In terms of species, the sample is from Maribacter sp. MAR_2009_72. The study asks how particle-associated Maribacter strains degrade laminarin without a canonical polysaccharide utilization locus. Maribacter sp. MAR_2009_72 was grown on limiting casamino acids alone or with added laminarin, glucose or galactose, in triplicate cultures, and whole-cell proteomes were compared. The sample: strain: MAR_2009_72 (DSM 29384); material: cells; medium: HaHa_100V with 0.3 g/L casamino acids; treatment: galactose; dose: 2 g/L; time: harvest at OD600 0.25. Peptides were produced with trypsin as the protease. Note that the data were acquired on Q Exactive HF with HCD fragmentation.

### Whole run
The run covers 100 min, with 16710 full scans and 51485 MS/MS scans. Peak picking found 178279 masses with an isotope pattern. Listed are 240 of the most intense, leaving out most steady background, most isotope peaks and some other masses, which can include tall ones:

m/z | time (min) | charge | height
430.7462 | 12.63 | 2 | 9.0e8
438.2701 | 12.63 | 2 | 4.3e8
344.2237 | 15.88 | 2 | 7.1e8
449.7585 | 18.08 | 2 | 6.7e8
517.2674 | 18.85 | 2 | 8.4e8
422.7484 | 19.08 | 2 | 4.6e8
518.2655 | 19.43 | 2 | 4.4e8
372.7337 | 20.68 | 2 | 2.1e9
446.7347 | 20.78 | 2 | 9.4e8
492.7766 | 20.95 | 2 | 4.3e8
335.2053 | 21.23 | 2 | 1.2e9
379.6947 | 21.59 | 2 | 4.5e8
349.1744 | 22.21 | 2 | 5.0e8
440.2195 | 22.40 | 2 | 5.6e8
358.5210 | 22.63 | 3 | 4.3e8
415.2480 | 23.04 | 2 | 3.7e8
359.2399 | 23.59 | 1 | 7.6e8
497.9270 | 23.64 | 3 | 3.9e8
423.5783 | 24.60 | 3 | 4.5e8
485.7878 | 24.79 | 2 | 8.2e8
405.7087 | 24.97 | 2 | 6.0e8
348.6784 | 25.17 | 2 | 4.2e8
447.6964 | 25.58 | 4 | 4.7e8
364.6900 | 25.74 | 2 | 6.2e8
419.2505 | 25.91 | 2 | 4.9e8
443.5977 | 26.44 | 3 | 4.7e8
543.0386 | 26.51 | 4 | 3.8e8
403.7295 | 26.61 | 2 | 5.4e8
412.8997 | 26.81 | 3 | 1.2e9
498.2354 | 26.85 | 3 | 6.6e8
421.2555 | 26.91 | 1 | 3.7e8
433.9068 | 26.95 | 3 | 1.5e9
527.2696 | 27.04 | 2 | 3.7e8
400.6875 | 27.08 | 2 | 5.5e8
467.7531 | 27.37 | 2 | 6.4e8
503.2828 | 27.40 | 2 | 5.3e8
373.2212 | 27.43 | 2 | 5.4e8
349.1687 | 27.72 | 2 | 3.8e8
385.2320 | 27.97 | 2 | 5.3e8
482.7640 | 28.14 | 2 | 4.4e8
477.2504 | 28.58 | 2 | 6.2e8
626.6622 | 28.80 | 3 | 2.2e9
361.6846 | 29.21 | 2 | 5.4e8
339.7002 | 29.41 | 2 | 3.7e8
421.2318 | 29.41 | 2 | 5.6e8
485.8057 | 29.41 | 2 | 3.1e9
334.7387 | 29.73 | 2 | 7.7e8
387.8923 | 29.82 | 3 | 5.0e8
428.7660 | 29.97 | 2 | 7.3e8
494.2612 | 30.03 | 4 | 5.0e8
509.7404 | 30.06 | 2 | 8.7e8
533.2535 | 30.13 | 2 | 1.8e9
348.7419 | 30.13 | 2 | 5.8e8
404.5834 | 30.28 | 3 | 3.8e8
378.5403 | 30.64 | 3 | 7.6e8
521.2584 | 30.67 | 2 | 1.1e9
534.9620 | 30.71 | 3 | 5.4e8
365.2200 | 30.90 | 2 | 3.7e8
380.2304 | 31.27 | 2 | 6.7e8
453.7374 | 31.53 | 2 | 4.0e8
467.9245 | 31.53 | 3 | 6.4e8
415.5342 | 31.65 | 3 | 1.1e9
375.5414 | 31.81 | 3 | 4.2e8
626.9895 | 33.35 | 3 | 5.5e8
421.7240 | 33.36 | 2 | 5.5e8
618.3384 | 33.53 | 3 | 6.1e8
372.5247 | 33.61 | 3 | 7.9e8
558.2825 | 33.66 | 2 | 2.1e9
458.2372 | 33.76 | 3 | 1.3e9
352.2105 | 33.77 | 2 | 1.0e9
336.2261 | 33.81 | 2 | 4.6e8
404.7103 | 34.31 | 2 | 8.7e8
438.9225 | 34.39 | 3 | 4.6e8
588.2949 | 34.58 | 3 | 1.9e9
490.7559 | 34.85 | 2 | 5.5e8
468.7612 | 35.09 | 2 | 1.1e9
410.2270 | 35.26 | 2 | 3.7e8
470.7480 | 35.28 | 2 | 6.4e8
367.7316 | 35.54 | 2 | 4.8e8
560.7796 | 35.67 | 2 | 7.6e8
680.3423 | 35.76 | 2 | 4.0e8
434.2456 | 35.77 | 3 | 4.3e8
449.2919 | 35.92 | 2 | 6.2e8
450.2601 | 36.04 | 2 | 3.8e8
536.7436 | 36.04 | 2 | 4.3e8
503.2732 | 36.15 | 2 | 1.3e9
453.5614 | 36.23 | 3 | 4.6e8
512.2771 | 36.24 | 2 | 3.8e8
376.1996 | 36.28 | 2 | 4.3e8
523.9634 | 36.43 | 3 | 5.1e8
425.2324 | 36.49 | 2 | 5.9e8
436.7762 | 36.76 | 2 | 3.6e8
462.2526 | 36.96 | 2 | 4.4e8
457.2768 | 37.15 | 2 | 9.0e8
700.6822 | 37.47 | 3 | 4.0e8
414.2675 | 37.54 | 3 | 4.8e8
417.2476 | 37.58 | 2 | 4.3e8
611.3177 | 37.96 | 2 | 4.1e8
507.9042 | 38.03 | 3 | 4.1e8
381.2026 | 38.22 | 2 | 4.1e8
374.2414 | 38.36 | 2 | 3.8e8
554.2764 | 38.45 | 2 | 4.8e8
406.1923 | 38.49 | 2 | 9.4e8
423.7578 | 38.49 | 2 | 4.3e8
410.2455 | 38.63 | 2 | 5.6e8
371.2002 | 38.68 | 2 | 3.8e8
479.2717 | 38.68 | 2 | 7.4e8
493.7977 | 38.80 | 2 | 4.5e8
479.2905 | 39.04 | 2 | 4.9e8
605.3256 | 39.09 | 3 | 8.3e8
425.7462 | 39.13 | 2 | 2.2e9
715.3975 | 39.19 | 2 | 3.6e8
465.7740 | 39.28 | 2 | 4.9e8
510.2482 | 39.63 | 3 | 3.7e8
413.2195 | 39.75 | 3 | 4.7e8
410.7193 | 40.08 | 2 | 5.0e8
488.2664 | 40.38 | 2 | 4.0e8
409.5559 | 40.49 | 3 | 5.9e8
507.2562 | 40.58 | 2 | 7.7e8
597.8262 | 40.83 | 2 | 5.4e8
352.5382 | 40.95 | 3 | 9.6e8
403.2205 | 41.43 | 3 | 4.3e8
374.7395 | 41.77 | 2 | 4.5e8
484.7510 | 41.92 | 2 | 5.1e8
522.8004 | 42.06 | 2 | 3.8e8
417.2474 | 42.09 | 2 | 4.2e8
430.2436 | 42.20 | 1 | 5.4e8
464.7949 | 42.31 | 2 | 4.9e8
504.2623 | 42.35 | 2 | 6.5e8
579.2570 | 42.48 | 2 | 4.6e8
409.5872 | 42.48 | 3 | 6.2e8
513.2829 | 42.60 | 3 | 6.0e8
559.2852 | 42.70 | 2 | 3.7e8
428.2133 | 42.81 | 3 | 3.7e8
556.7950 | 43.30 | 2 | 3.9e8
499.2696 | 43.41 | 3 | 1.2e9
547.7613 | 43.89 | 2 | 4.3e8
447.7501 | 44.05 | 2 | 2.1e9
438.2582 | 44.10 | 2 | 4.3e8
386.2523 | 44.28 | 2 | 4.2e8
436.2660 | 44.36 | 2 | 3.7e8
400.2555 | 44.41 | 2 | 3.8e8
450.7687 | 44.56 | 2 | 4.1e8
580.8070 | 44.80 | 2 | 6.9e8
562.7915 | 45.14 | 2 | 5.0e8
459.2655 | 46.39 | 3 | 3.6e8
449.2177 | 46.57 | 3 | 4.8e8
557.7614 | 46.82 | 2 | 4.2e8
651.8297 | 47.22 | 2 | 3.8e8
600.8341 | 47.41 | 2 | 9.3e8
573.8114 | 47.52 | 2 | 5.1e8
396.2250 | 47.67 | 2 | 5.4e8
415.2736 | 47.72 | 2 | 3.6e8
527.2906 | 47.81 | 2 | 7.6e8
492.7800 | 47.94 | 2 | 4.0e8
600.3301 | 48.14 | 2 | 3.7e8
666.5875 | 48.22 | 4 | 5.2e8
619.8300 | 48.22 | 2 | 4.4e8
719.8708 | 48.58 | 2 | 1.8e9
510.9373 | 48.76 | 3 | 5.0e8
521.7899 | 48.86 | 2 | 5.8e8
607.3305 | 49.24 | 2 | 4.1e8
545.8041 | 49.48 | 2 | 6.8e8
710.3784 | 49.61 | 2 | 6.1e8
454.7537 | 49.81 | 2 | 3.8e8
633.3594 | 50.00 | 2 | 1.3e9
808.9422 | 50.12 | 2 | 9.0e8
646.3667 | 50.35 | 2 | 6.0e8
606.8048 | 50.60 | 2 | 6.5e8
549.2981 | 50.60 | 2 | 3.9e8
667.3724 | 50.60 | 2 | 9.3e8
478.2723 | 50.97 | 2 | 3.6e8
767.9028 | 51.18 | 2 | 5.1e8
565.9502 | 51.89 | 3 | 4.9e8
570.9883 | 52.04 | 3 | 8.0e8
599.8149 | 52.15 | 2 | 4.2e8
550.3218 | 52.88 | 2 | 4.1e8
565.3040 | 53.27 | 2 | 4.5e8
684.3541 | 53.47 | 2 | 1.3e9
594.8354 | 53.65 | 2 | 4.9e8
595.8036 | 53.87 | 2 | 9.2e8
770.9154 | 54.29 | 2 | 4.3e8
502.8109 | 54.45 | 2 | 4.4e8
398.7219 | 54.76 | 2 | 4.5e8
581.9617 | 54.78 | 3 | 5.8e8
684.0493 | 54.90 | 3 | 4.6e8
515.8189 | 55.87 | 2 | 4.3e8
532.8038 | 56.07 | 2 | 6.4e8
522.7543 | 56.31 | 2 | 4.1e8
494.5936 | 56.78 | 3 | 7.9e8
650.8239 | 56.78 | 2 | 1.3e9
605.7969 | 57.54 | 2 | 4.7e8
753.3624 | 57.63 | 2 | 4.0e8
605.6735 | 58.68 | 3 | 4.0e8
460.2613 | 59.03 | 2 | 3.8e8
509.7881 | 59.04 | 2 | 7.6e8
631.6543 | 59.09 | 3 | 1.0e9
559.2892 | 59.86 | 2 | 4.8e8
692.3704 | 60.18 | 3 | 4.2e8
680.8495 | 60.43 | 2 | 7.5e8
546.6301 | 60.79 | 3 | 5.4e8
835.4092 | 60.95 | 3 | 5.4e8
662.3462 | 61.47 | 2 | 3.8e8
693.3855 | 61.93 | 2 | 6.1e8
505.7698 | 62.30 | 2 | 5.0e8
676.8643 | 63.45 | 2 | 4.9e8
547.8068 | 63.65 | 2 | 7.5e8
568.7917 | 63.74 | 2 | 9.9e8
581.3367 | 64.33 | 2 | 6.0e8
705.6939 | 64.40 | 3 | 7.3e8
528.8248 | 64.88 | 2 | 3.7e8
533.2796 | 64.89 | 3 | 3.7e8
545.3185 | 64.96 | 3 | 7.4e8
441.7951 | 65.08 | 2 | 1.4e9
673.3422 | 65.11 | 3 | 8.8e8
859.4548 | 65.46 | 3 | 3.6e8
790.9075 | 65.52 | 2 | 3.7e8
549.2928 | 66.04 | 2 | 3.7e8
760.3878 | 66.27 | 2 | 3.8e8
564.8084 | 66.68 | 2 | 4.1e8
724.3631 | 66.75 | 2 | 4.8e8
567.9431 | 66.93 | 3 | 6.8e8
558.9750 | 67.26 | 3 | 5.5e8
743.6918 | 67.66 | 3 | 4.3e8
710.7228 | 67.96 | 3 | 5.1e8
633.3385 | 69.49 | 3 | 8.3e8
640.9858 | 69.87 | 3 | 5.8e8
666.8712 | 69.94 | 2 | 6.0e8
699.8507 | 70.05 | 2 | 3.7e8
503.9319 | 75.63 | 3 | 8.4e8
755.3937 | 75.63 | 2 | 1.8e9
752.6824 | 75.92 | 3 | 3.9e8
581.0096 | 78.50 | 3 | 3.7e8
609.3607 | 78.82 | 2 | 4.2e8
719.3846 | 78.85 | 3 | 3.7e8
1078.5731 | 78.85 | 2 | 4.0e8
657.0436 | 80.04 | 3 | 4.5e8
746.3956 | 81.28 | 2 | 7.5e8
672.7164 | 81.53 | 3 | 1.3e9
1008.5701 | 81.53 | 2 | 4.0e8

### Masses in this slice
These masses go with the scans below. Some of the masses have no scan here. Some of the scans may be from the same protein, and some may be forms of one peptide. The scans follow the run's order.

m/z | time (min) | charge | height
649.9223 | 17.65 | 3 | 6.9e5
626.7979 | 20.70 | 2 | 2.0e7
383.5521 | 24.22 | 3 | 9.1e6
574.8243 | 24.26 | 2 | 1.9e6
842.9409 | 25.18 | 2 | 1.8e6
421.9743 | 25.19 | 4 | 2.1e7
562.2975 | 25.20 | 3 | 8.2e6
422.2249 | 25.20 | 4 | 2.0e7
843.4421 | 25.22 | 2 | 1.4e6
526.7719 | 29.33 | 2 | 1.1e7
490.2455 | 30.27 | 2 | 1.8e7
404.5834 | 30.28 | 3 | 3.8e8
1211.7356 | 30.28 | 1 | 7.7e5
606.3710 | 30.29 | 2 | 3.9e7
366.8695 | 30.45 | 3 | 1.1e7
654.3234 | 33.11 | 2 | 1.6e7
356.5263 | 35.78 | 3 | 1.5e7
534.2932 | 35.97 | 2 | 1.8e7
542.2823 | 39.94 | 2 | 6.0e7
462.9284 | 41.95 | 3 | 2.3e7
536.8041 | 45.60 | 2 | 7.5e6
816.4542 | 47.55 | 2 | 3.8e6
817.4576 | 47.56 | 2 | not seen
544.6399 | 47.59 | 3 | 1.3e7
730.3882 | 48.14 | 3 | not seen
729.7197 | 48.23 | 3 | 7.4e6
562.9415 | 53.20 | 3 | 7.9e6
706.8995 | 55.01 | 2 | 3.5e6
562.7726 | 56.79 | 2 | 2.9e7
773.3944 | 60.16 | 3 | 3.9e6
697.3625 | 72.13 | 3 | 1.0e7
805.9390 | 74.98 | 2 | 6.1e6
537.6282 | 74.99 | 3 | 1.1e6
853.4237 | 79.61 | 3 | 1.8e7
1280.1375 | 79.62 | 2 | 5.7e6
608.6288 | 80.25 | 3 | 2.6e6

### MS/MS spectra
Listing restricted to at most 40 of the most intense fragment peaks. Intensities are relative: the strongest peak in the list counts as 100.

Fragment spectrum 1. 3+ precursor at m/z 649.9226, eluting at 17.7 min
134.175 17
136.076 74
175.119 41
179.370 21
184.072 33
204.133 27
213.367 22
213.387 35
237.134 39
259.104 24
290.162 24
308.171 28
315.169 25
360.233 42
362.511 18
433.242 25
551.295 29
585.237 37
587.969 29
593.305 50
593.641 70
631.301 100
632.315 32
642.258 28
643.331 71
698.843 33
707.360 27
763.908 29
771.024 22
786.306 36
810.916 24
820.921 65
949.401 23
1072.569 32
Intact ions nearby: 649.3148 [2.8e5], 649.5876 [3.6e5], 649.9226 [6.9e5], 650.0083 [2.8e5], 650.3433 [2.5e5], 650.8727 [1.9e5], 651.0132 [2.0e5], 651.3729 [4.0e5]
Call: unidentified

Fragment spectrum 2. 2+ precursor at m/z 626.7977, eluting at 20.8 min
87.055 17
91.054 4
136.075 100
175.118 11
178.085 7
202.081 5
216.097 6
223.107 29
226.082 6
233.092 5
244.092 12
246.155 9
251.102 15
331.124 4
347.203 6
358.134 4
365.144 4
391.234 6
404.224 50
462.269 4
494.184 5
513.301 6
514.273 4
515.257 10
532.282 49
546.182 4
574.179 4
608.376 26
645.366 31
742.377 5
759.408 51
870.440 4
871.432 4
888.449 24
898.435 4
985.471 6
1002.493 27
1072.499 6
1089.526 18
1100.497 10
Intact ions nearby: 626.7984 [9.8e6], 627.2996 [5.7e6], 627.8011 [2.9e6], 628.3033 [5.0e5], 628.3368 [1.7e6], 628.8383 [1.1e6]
Call: YSNENLQGTAR
Match probability: 0.99
Assigned peaks: 87.06 -> immonium N; 136.08 -> immonium Y; 175.12 -> y1; 202.08 -> int(SN); 216.10 -> int(NE-CO); 223.11 -> a2; 226.08 -> int(NE-H2O); 233.09 -> b2-H2O; 244.09 -> int(NE); 246.16 -> y2; 251.10 -> b2; 331.12 -> int(SNE); 347.20 -> y3; 358.13 -> int(NEN); 365.14 -> b3; 404.22 -> y4; 494.18 -> b4; 514.27 -> y5-H2O; 515.26 -> y5-NH3; 532.28 -> y5; 645.37 -> y6; 742.38 -> y7-NH3; 759.41 -> y7; 870.44 -> y8-H2O; 871.43 -> y8-NH3; 888.45 -> y8; 985.47 -> y9-NH3; 1002.49 -> y9; 1072.50 -> y10-NH3; 1089.53 -> y10

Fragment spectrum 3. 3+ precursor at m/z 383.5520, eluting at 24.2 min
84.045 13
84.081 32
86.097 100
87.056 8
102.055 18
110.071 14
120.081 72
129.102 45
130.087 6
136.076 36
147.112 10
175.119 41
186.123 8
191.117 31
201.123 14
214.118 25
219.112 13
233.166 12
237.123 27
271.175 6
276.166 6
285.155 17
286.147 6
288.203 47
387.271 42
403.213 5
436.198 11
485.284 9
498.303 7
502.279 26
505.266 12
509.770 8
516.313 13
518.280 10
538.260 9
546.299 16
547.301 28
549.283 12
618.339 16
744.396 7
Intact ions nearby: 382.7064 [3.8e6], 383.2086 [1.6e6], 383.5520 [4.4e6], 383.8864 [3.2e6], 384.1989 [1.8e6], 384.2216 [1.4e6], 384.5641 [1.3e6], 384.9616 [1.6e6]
Call: IKYNNEVLR
Match probability: 0.99
Assigned peaks: 84.05 -> immonium E-H2O; 84.08 -> immonium K-NH3; 86.10 -> immonium L/I; 87.06 -> immonium N; 102.06 -> immonium E; 136.08 -> immonium Y; 175.12 -> y1; 271.18 -> y2-NH3; 288.20 -> y2; 387.27 -> y3; 498.30 -> y4-H2O; 509.77 -> y8-NH3^2; 516.31 -> y4; 518.28 -> y8^2; 744.40 -> y6

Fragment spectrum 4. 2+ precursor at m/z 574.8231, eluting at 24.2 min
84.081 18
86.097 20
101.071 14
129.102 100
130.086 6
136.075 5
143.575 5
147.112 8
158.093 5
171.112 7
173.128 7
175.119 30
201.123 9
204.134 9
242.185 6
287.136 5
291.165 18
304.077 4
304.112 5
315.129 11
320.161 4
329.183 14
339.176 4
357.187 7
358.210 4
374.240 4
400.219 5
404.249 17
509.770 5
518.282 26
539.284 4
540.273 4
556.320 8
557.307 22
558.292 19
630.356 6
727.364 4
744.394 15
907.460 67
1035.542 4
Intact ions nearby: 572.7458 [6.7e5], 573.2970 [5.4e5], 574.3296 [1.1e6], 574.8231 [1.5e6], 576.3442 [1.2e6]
The same neutral mass as scan 3, in a different charge state and at about the same time. Shared peaks include scan 3's y1, y6 and y8^2.
Call: IKYNNEVLR
Match probability: 0.99
Assigned peaks: 84.08 -> immonium K-NH3; 86.10 -> immonium L/I; 136.08 -> immonium Y; 158.09 -> y1-NH3; 175.12 -> y1; 242.19 -> b2; 509.77 -> y8-NH3^2; 518.28 -> y8^2; 630.36 -> y5; 727.36 -> y6-NH3; 744.39 -> y6; 907.46 -> y7

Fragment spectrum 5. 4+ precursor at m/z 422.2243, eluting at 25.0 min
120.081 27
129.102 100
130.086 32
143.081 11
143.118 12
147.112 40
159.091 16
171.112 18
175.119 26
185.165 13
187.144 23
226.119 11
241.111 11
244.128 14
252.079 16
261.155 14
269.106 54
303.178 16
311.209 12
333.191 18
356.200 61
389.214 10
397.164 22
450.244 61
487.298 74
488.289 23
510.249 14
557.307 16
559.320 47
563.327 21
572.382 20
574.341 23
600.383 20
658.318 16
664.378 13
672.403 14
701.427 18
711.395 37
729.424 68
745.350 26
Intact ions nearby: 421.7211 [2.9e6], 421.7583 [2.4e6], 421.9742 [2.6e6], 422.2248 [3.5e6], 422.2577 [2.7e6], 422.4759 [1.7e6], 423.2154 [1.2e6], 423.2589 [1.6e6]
Call: VKGPHGNETTTLFQR selected as M+1
Match probability: 0.85
Could also be: anything else (0.15)
Assigned peaks: 120.08 -> immonium F; 175.12 -> y1; 303.18 -> y2; 450.24 -> y3; 563.33 -> y4; 664.38 -> y5

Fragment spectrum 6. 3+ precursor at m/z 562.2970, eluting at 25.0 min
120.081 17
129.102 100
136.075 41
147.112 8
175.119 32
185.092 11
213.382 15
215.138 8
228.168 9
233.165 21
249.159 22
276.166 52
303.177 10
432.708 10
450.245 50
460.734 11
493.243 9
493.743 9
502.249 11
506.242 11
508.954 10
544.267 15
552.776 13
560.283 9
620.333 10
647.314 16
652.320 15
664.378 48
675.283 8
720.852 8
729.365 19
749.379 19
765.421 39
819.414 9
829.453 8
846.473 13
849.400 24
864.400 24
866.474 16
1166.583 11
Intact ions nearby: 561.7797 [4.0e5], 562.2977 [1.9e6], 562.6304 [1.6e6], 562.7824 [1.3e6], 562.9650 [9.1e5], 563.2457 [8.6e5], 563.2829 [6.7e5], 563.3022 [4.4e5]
Call: VKGPHGNETTTLFQR
Match probability: 0.99
Assigned peaks: 120.08 -> immonium F; 175.12 -> y1; 215.14 -> int(TL); 228.17 -> b2; 303.18 -> y2; 450.25 -> y3; 460.73 -> b9^2; 502.25 -> b10-H2O^2; 552.78 -> b11-H2O^2; 652.32 -> y11^2; 664.38 -> y5; 720.85 -> y13-NH3^2; 729.37 -> y13^2; 765.42 -> y6; 819.41 -> b8; 866.47 -> y7; 1166.58 -> y10

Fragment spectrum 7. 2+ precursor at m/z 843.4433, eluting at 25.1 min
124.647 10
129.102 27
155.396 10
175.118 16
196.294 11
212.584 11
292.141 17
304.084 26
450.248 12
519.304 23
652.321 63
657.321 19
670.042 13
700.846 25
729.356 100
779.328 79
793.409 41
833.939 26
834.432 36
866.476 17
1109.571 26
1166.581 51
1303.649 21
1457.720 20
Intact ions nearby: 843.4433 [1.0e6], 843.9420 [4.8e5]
Call: VKGPHGNETTTLFQR selected as M+1
Match probability: 0.99
Assigned peaks: 175.12 -> y1; 292.14 -> int(GPH); 450.25 -> y3; 519.30 -> b5; 652.32 -> y11^2; 700.85 -> y12^2; 729.36 -> y13^2; 793.41 -> y14^2; 833.94 -> precursor-H2O^2; 834.43 -> precursor-NH3^2; 866.48 -> y7; 1109.57 -> y9; 1166.58 -> y10; 1303.65 -> y11; 1457.72 -> y13

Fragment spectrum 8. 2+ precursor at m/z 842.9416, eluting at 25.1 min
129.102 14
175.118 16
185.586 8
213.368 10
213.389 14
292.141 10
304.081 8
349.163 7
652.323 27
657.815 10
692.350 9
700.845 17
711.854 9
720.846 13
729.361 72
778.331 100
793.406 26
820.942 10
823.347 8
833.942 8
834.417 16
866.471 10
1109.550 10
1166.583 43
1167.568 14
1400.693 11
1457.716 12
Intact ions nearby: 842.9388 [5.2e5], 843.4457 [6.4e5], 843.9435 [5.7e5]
The same neutral mass as scan 6, in a different charge state and at about the same time. The peaks in common include that scan's y1, y7, y10, y11^2 and y13^2.
Call: VKGPHGNETTTLFQR
Match probability: 0.99
Assigned peaks: 175.12 -> y1; 292.14 -> int(GPH); 349.16 -> int(GPHG); 652.32 -> y11^2; 700.85 -> y12^2; 720.85 -> y13-NH3^2; 729.36 -> y13^2; 793.41 -> y14^2; 833.94 -> precursor-H2O^2; 834.42 -> precursor-NH3^2; 866.47 -> y7; 1109.55 -> y9; 1166.58 -> y10; 1400.69 -> y12; 1457.72 -> y13

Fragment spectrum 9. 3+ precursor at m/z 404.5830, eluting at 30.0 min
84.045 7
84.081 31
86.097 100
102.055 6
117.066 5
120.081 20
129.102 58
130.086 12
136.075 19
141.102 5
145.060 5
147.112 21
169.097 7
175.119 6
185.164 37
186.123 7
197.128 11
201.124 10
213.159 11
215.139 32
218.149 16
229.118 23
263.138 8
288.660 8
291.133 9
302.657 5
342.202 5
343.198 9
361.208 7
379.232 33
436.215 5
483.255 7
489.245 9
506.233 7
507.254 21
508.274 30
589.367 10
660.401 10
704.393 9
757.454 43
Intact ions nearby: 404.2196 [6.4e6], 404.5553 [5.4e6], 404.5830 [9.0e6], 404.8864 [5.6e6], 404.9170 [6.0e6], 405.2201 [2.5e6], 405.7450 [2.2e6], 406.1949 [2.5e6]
Call: IVEIPASNLKK
Match probability: 0.99
Assigned peaks: 84.05 -> immonium E-H2O; 84.08 -> immonium K-NH3; 86.10 -> immonium L/I; 102.06 -> immonium E; 129.10 -> y1-H2O; 130.09 -> y1-NH3; 141.10 -> int(PA-CO); 147.11 -> y1; 169.10 -> int(PA); 185.16 -> a2; 201.12 -> int(VE-CO); 213.16 -> b2; 229.12 -> int(VE); 342.20 -> b3; 379.23 -> y7^2; 483.26 -> int(PASNL); 589.37 -> y5; 660.40 -> y6; 757.45 -> y7

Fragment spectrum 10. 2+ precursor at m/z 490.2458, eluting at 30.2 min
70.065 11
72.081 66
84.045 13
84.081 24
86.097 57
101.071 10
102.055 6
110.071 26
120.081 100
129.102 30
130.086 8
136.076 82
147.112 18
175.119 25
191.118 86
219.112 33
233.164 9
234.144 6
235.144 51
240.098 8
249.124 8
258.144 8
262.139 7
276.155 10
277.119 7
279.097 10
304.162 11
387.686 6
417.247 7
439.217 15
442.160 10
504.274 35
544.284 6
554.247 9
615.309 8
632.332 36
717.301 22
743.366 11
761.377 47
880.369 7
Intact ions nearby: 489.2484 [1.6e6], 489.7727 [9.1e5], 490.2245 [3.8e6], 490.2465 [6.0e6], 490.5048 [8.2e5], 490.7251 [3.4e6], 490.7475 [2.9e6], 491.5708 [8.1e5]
Call: AFEQSLER
Match probability: 0.99
Assigned peaks: 84.05 -> immonium E-H2O; 86.10 -> immonium L/I; 101.07 -> immonium Q; 102.06 -> immonium E; 120.08 -> immonium F; 175.12 -> y1; 191.12 -> a2; 219.11 -> b2; 249.12 -> int(FE-CO); 277.12 -> int(FE); 304.16 -> y2; 417.25 -> y3; 504.27 -> y4; 615.31 -> y5-NH3; 632.33 -> y5; 743.37 -> y6-H2O; 761.38 -> y6

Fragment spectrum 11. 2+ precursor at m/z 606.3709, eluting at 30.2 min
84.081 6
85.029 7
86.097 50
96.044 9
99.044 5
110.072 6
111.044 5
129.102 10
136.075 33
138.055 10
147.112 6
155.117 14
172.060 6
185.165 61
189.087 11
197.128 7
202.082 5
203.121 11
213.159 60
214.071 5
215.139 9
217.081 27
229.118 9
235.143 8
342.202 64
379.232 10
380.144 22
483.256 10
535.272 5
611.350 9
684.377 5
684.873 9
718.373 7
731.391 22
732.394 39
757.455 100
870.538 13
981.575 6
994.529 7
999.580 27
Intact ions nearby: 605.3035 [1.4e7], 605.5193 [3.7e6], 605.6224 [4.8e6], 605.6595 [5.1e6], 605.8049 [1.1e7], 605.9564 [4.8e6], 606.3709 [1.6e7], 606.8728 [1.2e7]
Same neutral mass as scan 9, at another charge and at about the same time. Recurring here: scan 9's b2, b3, y1, y7 and y7^2.
Call: IVEIPASNLKK
Match probability: 0.90
Assigned peaks: 84.08 -> immonium K-NH3; 86.10 -> immonium L/I; 129.10 -> y1-H2O; 147.11 -> y1; 185.17 -> a2; 202.08 -> int(SN); 213.16 -> b2; 229.12 -> int(VE); 342.20 -> b3; 379.23 -> y7^2; 483.26 -> int(PASNL); 611.35 -> int(PASNLK); 757.46 -> y7; 870.54 -> y8; 981.58 -> y9-H2O; 999.58 -> y9

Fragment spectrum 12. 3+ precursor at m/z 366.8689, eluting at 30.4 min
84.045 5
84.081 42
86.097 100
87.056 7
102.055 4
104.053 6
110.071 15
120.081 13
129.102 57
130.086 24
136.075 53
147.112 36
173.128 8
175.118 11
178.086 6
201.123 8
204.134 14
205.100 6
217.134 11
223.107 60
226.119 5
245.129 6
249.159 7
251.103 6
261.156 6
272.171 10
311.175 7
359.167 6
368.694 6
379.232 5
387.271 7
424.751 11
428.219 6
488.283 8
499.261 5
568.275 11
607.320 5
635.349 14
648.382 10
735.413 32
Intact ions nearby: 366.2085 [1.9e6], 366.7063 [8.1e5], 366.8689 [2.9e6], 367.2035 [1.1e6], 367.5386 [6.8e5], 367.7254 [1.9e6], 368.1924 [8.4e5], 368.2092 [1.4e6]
Call: SYISFRPTK
Match probability: 0.80
Could also be: anything else (0.20)
Assigned peaks: 84.08 -> immonium K-NH3; 86.10 -> immonium L/I; 120.08 -> immonium F; 129.10 -> y1-H2O; 130.09 -> y1-NH3; 136.08 -> immonium Y; 147.11 -> y1; 173.13 -> int(IS-CO); 201.12 -> int(IS); 223.11 -> a2; 251.10 -> b2; 368.69 -> b6-H2O^2; 424.75 -> y7^2; 648.38 -> y5; 735.41 -> y6

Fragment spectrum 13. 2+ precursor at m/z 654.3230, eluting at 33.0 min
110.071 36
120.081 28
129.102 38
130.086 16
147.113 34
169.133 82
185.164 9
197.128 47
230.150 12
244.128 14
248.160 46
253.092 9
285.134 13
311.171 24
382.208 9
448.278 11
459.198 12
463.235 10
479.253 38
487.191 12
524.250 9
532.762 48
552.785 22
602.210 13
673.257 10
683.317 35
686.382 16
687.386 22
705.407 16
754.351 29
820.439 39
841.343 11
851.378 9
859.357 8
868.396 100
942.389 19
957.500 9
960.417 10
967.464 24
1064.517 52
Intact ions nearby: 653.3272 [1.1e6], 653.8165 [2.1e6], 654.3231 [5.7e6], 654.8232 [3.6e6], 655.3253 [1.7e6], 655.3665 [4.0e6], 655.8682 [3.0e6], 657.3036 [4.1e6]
Call: SGVPVNAGYMNAK
Match probability: 0.99
Assigned peaks: 129.10 -> y1-H2O; 130.09 -> y1-NH3; 147.11 -> y1; 244.13 -> b3; 311.17 -> int(PVN); 382.21 -> int(PVNA); 463.24 -> y4; 524.25 -> y10-NH3^2; 532.76 -> y10^2; 683.32 -> y6; 754.35 -> y7; 851.38 -> y8-NH3; 868.40 -> y8; 967.46 -> y9; 1064.52 -> y10

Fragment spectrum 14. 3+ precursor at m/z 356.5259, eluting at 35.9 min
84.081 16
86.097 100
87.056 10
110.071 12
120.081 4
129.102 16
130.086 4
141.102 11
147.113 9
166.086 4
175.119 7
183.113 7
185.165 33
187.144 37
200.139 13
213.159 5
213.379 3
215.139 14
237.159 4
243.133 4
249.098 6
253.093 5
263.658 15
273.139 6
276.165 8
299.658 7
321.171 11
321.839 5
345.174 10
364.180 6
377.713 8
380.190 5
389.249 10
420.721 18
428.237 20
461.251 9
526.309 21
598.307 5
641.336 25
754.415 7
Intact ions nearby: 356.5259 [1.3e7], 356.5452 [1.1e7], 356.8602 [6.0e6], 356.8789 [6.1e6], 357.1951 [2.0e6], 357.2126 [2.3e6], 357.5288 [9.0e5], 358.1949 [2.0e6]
Call: NILEHWQK
Match probability: 0.99
Assigned peaks: 84.08 -> immonium K-NH3; 86.10 -> immonium L/I; 87.06 -> a1; 110.07 -> immonium H; 129.10 -> y1-H2O; 130.09 -> y1-NH3; 147.11 -> y1; 200.14 -> a2; 299.66 -> y4^2; 364.18 -> y5^2; 380.19 -> int(LEH); 420.72 -> y6^2; 461.25 -> y3; 598.31 -> y4
Probable second peptide in the scan: VITLDHITR, charge 3, m/z 356.54; its peaks: 175.12 -> y1; 213.16 -> b2; 276.17 -> y2; 389.25 -> y3; 526.31 -> y4; 641.34 -> y5; 754.42 -> y6

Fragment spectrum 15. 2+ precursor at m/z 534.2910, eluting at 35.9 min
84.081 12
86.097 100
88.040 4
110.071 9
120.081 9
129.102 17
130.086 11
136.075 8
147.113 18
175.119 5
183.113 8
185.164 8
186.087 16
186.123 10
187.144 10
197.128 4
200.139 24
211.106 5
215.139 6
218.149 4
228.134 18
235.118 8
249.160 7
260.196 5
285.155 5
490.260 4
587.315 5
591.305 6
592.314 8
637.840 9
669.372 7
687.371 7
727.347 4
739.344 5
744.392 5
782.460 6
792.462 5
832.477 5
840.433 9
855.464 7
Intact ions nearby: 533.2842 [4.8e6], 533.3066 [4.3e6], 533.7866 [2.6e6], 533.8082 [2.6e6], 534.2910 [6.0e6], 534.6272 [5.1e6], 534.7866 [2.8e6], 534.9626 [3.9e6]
Call: NILEHWQK
Match probability: 0.85
Could also be: anything else (0.15)
Assigned peaks: 84.08 -> immonium K-NH3; 86.10 -> immonium L/I; 110.07 -> immonium H; 129.10 -> y1-H2O; 130.09 -> y1-NH3; 147.11 -> y1; 200.14 -> a2; 211.11 -> b2-NH3; 228.13 -> b2; 727.35 -> y5; 840.43 -> y6

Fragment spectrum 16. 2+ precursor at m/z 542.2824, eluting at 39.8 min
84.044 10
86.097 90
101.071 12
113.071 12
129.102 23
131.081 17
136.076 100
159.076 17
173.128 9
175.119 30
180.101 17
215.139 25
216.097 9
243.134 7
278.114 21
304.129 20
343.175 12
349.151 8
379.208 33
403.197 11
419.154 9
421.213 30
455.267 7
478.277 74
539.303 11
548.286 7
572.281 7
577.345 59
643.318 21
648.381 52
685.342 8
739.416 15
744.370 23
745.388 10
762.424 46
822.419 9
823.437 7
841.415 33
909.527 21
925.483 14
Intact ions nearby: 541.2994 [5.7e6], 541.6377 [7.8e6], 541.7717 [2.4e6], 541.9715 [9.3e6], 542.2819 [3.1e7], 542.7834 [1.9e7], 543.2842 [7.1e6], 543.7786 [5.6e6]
Call: GTYNAVVGFR
Match probability: 0.99
Assigned peaks: 131.08 -> a2; 136.08 -> immonium Y; 159.08 -> b2; 175.12 -> y1; 278.11 -> int(YN); 304.13 -> b3-H2O; 349.15 -> int(YNA); 379.21 -> y3; 419.15 -> b4-NH3; 478.28 -> y4; 577.35 -> y5; 648.38 -> y6; 744.37 -> b8-H2O; 762.42 -> y7; 925.48 -> y8

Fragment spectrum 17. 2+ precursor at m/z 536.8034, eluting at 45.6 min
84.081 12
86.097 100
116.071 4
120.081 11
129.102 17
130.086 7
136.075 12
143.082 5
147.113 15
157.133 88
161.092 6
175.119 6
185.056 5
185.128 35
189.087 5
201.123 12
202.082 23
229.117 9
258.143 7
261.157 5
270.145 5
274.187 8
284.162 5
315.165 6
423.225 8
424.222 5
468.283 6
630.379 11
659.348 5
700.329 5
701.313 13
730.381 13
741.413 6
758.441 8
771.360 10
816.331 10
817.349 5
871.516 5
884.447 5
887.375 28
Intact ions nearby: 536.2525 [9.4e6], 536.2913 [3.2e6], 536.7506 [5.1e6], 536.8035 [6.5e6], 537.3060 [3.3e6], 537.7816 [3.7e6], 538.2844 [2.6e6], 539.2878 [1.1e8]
Call: SNLQELLQK
Match probability: 0.99
Assigned peaks: 84.08 -> immonium K-NH3; 86.10 -> immonium L/I; 129.10 -> y1-H2O; 130.09 -> y1-NH3; 147.11 -> y1; 185.06 -> b2-NH3; 202.08 -> b2; 258.14 -> y2-NH3; 315.17 -> b3; 630.38 -> y5; 741.41 -> y6-NH3; 758.44 -> y6; 871.52 -> y7

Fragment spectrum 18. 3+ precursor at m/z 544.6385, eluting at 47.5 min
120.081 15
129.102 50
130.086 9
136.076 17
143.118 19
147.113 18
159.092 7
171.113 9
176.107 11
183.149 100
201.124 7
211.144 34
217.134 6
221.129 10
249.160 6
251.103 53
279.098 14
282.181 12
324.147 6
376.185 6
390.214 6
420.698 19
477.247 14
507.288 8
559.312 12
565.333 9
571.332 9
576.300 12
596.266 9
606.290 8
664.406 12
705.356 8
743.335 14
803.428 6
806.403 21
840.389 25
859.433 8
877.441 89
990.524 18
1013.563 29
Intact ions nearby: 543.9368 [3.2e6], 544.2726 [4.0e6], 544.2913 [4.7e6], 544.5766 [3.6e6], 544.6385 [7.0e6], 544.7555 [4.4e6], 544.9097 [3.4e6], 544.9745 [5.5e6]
Call: DYIVKPLTENALQK
Match probability: 0.90
Assigned peaks: 129.10 -> y1-H2O; 130.09 -> y1-NH3; 136.08 -> immonium Y; 147.11 -> y1; 251.10 -> a2; 279.10 -> b2; 507.29 -> y9^2; 571.33 -> y10^2; 803.43 -> y7; 1013.56 -> y9

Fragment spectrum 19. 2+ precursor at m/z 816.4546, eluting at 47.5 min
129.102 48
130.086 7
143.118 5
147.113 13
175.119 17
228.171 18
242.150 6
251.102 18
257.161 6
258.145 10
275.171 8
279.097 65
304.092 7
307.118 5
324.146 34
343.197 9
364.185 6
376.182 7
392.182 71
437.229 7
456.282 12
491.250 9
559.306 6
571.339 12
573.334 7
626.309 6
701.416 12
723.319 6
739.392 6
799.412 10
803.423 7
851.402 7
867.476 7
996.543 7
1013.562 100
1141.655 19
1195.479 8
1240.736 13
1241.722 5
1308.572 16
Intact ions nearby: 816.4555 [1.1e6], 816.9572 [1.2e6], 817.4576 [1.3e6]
Same neutral mass as scan 18, at another charge and at about the same time. Shared peaks include scan 18's b2, y1, y7, y9 and y10^2.
Call: DYIVKPLTENALQK
Match probability: 0.99
Assigned peaks: 129.10 -> y1-H2O; 130.09 -> y1-NH3; 147.11 -> y1; 228.17 -> int(VK); 242.15 -> int(LQ); 251.10 -> a2; 257.16 -> y2-H2O; 258.15 -> y2-NH3; 275.17 -> y2; 279.10 -> b2; 364.19 -> a3; 392.18 -> b3; 491.25 -> b4; 571.34 -> y10^2; 573.33 -> y5; 803.42 -> y7; 996.54 -> y9-NH3; 1013.56 -> y9; 1141.66 -> y10; 1240.74 -> y11

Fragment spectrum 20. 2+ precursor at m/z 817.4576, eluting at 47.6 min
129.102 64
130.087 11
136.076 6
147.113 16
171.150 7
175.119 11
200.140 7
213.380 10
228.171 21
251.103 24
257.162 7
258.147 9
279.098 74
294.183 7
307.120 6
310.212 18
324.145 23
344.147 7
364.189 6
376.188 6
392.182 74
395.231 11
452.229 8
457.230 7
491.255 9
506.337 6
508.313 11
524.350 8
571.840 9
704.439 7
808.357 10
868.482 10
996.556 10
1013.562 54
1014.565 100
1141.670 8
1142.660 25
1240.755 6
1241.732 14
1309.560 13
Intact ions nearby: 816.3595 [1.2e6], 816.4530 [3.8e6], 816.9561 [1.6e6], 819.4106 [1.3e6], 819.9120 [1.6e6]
Call: DYIVKPLTENALQK selected as M+2
Match probability: 0.90
Assigned peaks: 129.10 -> y1-H2O; 130.09 -> y1-NH3; 136.08 -> immonium Y; 147.11 -> y1; 251.10 -> a2; 257.16 -> y2-H2O; 258.15 -> y2-NH3; 279.10 -> b2; 364.19 -> a3; 392.18 -> b3; 491.26 -> b4; 1013.56 -> y9; 1014.57 -> y9 isotope

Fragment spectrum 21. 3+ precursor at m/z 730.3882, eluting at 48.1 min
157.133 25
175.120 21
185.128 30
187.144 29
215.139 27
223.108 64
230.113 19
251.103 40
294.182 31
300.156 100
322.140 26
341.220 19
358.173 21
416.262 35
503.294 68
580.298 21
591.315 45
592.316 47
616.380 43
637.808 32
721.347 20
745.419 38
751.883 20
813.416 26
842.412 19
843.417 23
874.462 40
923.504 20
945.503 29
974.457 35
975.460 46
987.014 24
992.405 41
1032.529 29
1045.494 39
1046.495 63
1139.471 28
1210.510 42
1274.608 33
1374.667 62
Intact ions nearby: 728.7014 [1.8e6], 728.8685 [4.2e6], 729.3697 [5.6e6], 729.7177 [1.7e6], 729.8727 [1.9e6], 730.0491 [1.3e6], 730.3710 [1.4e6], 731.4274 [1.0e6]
Call: ITTQQLKPNMSAEELSGALR selected as M+2
Match probability: 0.99
Assigned peaks: 175.12 -> y1; 187.14 -> a2; 215.14 -> b2; 358.17 -> int(TQQ); 416.26 -> y4; 503.29 -> y5; 616.38 -> y6; 745.42 -> y7; 751.88 -> y14^2; 874.46 -> y8; 945.50 -> y9; 987.01 -> y18^2; 1032.53 -> y10; 1374.67 -> y13

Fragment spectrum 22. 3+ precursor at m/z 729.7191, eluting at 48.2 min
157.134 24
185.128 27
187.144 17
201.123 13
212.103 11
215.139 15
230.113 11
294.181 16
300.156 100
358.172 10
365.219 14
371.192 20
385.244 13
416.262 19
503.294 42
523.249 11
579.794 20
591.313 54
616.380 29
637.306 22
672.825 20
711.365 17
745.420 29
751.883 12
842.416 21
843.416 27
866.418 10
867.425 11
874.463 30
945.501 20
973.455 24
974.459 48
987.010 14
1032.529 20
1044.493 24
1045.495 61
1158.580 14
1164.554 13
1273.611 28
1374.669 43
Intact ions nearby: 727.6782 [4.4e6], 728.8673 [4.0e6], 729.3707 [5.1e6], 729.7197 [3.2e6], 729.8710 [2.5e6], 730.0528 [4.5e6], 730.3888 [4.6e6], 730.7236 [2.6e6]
Call: ITTQQLKPNMSAEELSGALR
Match probability: 0.99
Assigned peaks: 187.14 -> a2; 215.14 -> b2; 358.17 -> int(TQQ); 416.26 -> y4; 503.29 -> y5; 616.38 -> y6; 745.42 -> y7; 751.88 -> y14^2; 874.46 -> y8; 945.50 -> y9; 987.01 -> y18^2; 1032.53 -> y10; 1374.67 -> y13

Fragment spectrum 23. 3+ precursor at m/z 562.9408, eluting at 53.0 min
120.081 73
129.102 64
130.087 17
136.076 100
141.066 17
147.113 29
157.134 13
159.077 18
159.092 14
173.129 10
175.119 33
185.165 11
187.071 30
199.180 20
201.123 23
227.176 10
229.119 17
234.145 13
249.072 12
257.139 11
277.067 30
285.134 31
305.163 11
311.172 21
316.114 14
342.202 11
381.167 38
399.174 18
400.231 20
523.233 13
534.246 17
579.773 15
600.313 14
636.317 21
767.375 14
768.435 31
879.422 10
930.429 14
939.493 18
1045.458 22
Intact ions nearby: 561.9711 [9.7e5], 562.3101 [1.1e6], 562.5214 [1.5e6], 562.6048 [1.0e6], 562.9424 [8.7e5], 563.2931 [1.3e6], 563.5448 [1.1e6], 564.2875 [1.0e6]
Call: ADEVLLDYYKDEGR selected as M+1
Match probability: 0.99
Assigned peaks: 136.08 -> immonium Y; 159.08 -> a2; 175.12 -> y1; 187.07 -> b2; 316.11 -> b3; 342.20 -> int(EVL); 523.23 -> y8^2; 579.77 -> y9^2; 636.32 -> y10^2; 767.38 -> y6; 930.43 -> y7; 1045.46 -> y8

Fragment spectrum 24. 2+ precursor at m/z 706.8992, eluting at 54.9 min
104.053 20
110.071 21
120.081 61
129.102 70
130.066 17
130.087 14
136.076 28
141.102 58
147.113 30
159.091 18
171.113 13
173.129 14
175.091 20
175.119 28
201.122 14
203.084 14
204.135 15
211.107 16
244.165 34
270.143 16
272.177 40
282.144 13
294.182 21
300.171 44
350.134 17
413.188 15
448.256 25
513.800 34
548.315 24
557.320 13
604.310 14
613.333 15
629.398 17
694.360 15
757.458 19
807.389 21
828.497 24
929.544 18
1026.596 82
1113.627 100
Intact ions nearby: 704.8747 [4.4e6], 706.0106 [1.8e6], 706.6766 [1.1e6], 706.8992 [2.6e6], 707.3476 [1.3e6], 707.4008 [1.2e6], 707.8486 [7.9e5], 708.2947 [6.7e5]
Call: IWSPTAQEVILR
Match probability: 0.99
Assigned peaks: 159.09 -> immonium W; 175.12 -> y1; 270.14 -> int(PTA); 272.18 -> a2; 300.17 -> b2; 513.80 -> y9^2; 548.32 -> y10-H2O^2; 557.32 -> y10^2; 629.40 -> y5; 757.46 -> y6; 828.50 -> y7; 929.54 -> y8; 1026.60 -> y9; 1113.63 -> y10

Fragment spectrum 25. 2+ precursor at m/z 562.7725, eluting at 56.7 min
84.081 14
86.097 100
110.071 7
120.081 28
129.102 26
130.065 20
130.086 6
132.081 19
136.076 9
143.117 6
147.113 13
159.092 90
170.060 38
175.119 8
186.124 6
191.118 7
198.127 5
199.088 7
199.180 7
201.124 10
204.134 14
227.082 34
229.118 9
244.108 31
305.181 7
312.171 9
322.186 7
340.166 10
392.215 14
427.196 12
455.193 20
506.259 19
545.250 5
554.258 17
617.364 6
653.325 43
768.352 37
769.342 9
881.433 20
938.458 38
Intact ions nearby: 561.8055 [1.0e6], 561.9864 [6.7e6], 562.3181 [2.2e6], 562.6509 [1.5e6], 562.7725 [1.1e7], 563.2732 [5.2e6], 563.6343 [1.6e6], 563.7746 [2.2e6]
Call: WGLDFNSTGK
Match probability: 0.99
Assigned peaks: 84.08 -> immonium K-NH3; 86.10 -> immonium L/I; 120.08 -> immonium F; 129.10 -> y1-H2O; 130.09 -> y1-NH3; 147.11 -> y1; 159.09 -> immonium W; 186.12 -> y2-H2O; 201.12 -> int(LD-CO); 204.13 -> y2; 229.12 -> int(LD); 244.11 -> b2; 305.18 -> y3; 392.22 -> y4; 506.26 -> y5; 554.26 -> precursor-NH3^2; 653.33 -> y6; 768.35 -> y7; 881.43 -> y8; 938.46 -> y9

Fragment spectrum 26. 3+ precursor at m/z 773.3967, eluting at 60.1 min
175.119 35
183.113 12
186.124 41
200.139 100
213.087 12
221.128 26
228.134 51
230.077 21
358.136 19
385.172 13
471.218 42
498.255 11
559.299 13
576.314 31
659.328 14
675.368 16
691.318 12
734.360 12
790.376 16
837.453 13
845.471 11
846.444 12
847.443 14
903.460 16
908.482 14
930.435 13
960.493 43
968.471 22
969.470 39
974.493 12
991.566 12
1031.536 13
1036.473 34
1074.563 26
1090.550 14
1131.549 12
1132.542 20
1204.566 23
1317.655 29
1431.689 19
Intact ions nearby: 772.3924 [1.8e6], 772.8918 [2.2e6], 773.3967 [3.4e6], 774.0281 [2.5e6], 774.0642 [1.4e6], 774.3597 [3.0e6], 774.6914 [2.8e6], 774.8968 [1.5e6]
Call: NKFVDDALAQANAN[Deamidated]GITDAGALK
Match probability: 0.90
Assigned peaks: 675.37 -> y7; 790.38 -> b7; 845.47 -> y9; 903.46 -> b8; 930.44 -> b18^2; 960.49 -> y10; 974.49 -> b9; 1031.54 -> y11

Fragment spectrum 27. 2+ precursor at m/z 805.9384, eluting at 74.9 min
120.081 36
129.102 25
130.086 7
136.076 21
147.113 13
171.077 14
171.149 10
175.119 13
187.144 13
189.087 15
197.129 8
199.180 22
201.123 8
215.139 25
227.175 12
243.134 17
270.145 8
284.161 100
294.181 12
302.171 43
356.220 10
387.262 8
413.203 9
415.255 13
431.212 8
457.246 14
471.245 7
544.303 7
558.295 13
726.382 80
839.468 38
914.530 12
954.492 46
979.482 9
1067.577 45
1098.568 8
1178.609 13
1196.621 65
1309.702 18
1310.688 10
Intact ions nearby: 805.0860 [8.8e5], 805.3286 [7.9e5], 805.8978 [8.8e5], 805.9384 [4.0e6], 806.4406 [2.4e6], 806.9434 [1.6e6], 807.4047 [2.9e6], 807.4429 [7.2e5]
Call: STLIELDLPATYFK
Match probability: 0.99
Assigned peaks: 120.08 -> immonium F; 129.10 -> y1-H2O; 130.09 -> y1-NH3; 136.08 -> immonium Y; 147.11 -> y1; 171.08 -> b2-H2O; 187.14 -> int(TL-CO); 189.09 -> b2; 197.13 -> int(TL-H2O); 199.18 -> int(LI-CO); 215.14 -> int(TL); 227.18 -> int(LI); 243.13 -> int(IE); 270.15 -> int(PAT); 284.16 -> b3-H2O; 294.18 -> y2; 302.17 -> b3; 356.22 -> int(LIE); 387.26 -> a4; 415.26 -> b4; 457.25 -> y3; 471.25 -> int(IELD); 544.30 -> b5; 558.30 -> y4; 726.38 -> y6; 839.47 -> y7; 954.49 -> y8; 1067.58 -> y9; 1178.61 -> y10-H2O; 1196.62 -> y10; 1309.70 -> y11

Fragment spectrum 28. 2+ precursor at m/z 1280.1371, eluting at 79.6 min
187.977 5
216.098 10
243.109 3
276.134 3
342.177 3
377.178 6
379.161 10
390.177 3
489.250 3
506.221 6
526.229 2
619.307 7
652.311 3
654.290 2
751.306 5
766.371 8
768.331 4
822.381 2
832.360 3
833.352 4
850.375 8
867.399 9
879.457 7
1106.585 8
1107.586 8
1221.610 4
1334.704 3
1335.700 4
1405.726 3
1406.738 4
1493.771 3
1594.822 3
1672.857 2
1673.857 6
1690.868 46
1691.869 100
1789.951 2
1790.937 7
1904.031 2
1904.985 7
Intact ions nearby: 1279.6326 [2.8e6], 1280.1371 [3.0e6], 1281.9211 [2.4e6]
Call: TNYFQNVPTSALDQVLFLESDR selected as M+2
Match probability: 0.99
Assigned peaks: 216.10 -> b2; 243.11 -> int(QN); 276.13 -> int(FQ); 342.18 -> int(QNV); 377.18 -> y3; 379.16 -> b3; 390.18 -> int(FQN); 489.25 -> int(FQNV); 506.22 -> y4; 526.23 -> b4; 619.31 -> y5; 654.29 -> b5; 751.31 -> b6-NH3; 766.37 -> y6; 768.33 -> b6; 850.38 -> b7-NH3; 867.40 -> b7; 879.46 -> y7; 1106.59 -> y9; 1107.59 -> y9 isotope; 1221.61 -> y10; 1334.70 -> y11; 1335.70 -> y11 isotope; 1405.73 -> y12; 1406.74 -> y12 isotope; 1672.86 -> y15-H2O; 1673.86 -> y15-H2O isotope; 1690.87 -> y15; 1691.87 -> y15 isotope

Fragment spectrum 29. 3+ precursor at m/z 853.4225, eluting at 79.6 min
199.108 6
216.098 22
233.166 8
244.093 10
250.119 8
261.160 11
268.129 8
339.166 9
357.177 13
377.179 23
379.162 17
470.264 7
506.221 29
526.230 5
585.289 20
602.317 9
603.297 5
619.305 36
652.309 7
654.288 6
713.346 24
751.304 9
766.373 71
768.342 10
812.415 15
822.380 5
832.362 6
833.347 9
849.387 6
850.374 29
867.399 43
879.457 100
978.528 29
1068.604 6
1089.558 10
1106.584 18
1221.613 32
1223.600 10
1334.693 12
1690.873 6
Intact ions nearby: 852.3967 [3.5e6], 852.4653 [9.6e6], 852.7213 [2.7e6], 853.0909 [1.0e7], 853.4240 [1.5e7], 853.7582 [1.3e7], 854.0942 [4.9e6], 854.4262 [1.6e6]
Call: TNYFQNVPTSALDQVLFLESDR selected as M+1
Match probability: 0.99
Assigned peaks: 199.11 -> int(PT); 216.10 -> b2; 233.17 -> int(LF-CO); 244.09 -> int(DQ); 261.16 -> int(LF); 357.18 -> int(LDQ); 377.18 -> y3; 379.16 -> b3; 470.26 -> int(PTSAL); 506.22 -> y4; 526.23 -> b4; 585.29 -> int(PTSALD); 619.31 -> y5; 654.29 -> b5; 751.30 -> b6-NH3; 766.37 -> y6; 849.39 -> b7-H2O; 850.37 -> b7-NH3; 867.40 -> b7; 879.46 -> y7; 978.53 -> y8; 1089.56 -> y9-NH3; 1106.58 -> y9; 1221.61 -> y10; 1334.69 -> y11; 1690.87 -> y15

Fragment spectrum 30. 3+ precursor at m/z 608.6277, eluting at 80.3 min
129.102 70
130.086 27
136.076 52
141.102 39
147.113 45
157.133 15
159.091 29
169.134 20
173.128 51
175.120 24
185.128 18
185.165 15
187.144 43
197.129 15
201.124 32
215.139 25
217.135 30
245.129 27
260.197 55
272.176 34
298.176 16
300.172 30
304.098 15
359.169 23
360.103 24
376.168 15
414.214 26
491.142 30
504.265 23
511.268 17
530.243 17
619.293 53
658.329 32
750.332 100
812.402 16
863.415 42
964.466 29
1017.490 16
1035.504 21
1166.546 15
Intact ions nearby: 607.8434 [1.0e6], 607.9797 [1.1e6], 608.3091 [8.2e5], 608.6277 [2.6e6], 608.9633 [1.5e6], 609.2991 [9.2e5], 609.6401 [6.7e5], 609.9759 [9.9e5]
Call: IWNPFMATLMDEDIK
Match probability: 0.99
Assigned peaks: 129.10 -> y1-H2O; 130.09 -> y1-NH3; 147.11 -> y1; 159.09 -> immonium W; 187.14 -> int(TL-CO); 197.13 -> int(TL-H2O); 215.14 -> int(TL); 217.14 -> int(PF-CO); 245.13 -> int(PF); 260.20 -> y2; 272.18 -> a2; 300.17 -> b2; 359.17 -> int(NPF); 360.10 -> int(DED); 376.17 -> int(PFM); 414.21 -> b3; 491.14 -> int(MDED); 504.27 -> y4; 511.27 -> b4; 619.29 -> y5; 658.33 -> b5; 750.33 -> y6; 863.42 -> y7; 964.47 -> y8; 1017.49 -> y9-H2O; 1035.50 -> y9; 1166.55 -> y10

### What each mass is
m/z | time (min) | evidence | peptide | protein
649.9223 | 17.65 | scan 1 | unlabelled | -
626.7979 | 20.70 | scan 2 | YSNENLQGTAR | -
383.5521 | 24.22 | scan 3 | IKYNNEVLR | -
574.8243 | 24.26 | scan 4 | IKYNNEVLR | -
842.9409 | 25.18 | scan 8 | VKGPHGNETTTLFQR | -
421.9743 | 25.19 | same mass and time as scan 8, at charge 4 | VKGPHGNETTTLFQR | -
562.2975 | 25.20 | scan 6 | VKGPHGNETTTLFQR | -
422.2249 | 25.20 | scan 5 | VKGPHGNETTTLFQR selected as M+1 | -
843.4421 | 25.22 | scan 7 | VKGPHGNETTTLFQR selected as M+1 | -
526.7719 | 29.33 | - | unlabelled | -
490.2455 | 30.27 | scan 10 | AFEQSLER | -
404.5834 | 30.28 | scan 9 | IVEIPASNLKK | -
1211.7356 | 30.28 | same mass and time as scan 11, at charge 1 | IVEIPASNLKK | -
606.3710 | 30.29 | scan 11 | IVEIPASNLKK | -
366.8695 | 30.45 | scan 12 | SYISFRPTK (uncertain) | -
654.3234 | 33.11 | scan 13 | SGVPVNAGYMNAK | -
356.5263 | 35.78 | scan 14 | NILEHWQK | -
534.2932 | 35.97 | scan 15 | NILEHWQK | -
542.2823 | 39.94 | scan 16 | GTYNAVVGFR | Outer membrane protein OmpA (A0ABY0UIP4)
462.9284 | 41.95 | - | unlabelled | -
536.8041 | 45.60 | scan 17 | SNLQELLQK | Uncharacterized protein (A0ABY0UCB8)
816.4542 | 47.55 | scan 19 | DYIVKPLTENALQK | -
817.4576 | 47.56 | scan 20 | DYIVKPLTENALQK selected as M+2 | -
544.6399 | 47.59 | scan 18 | DYIVKPLTENALQK | -
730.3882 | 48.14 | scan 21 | ITTQQLKPNMSAEELSGALR selected as M+2 | -
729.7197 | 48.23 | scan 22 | ITTQQLKPNMSAEELSGALR | -
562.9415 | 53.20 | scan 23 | ADEVLLDYYKDEGR selected as M+1 | -
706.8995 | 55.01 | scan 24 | IWSPTAQEVILR | -
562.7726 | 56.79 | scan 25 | WGLDFNSTGK | Outer membrane protein OmpA (A0ABY0UIP4)
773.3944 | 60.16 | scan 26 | NKFVDDALAQANAN[Deamidated]GITDAGALK | -
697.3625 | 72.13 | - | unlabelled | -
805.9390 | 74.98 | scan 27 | STLIELDLPATYFK | -
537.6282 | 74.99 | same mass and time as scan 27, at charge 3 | STLIELDLPATYFK | -
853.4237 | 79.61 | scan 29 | TNYFQNVPTSALDQVLFLESDR selected as M+1 | -
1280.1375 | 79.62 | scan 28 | TNYFQNVPTSALDQVLFLESDR selected as M+2 | -
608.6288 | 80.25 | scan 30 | IWNPFMATLMDEDIK | Uncharacterized protein (A0ABY0UCB8)

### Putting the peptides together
- Scans 16 and 25: 2 peptides of Outer membrane protein OmpA (SAMN05192545_1966, A0ABY0UIP4, Maribacter dokdonensis). These scans cover residues 151-160 and 167-176 of its 393 residues.
- Scans 17 and 30: 2 peptides of Uncharacterized protein (SAMN05192545_1400, A0ABY0UCB8, Maribacter dokdonensis). These scans cover residues 67-75 and 560-574 of its 651 residues.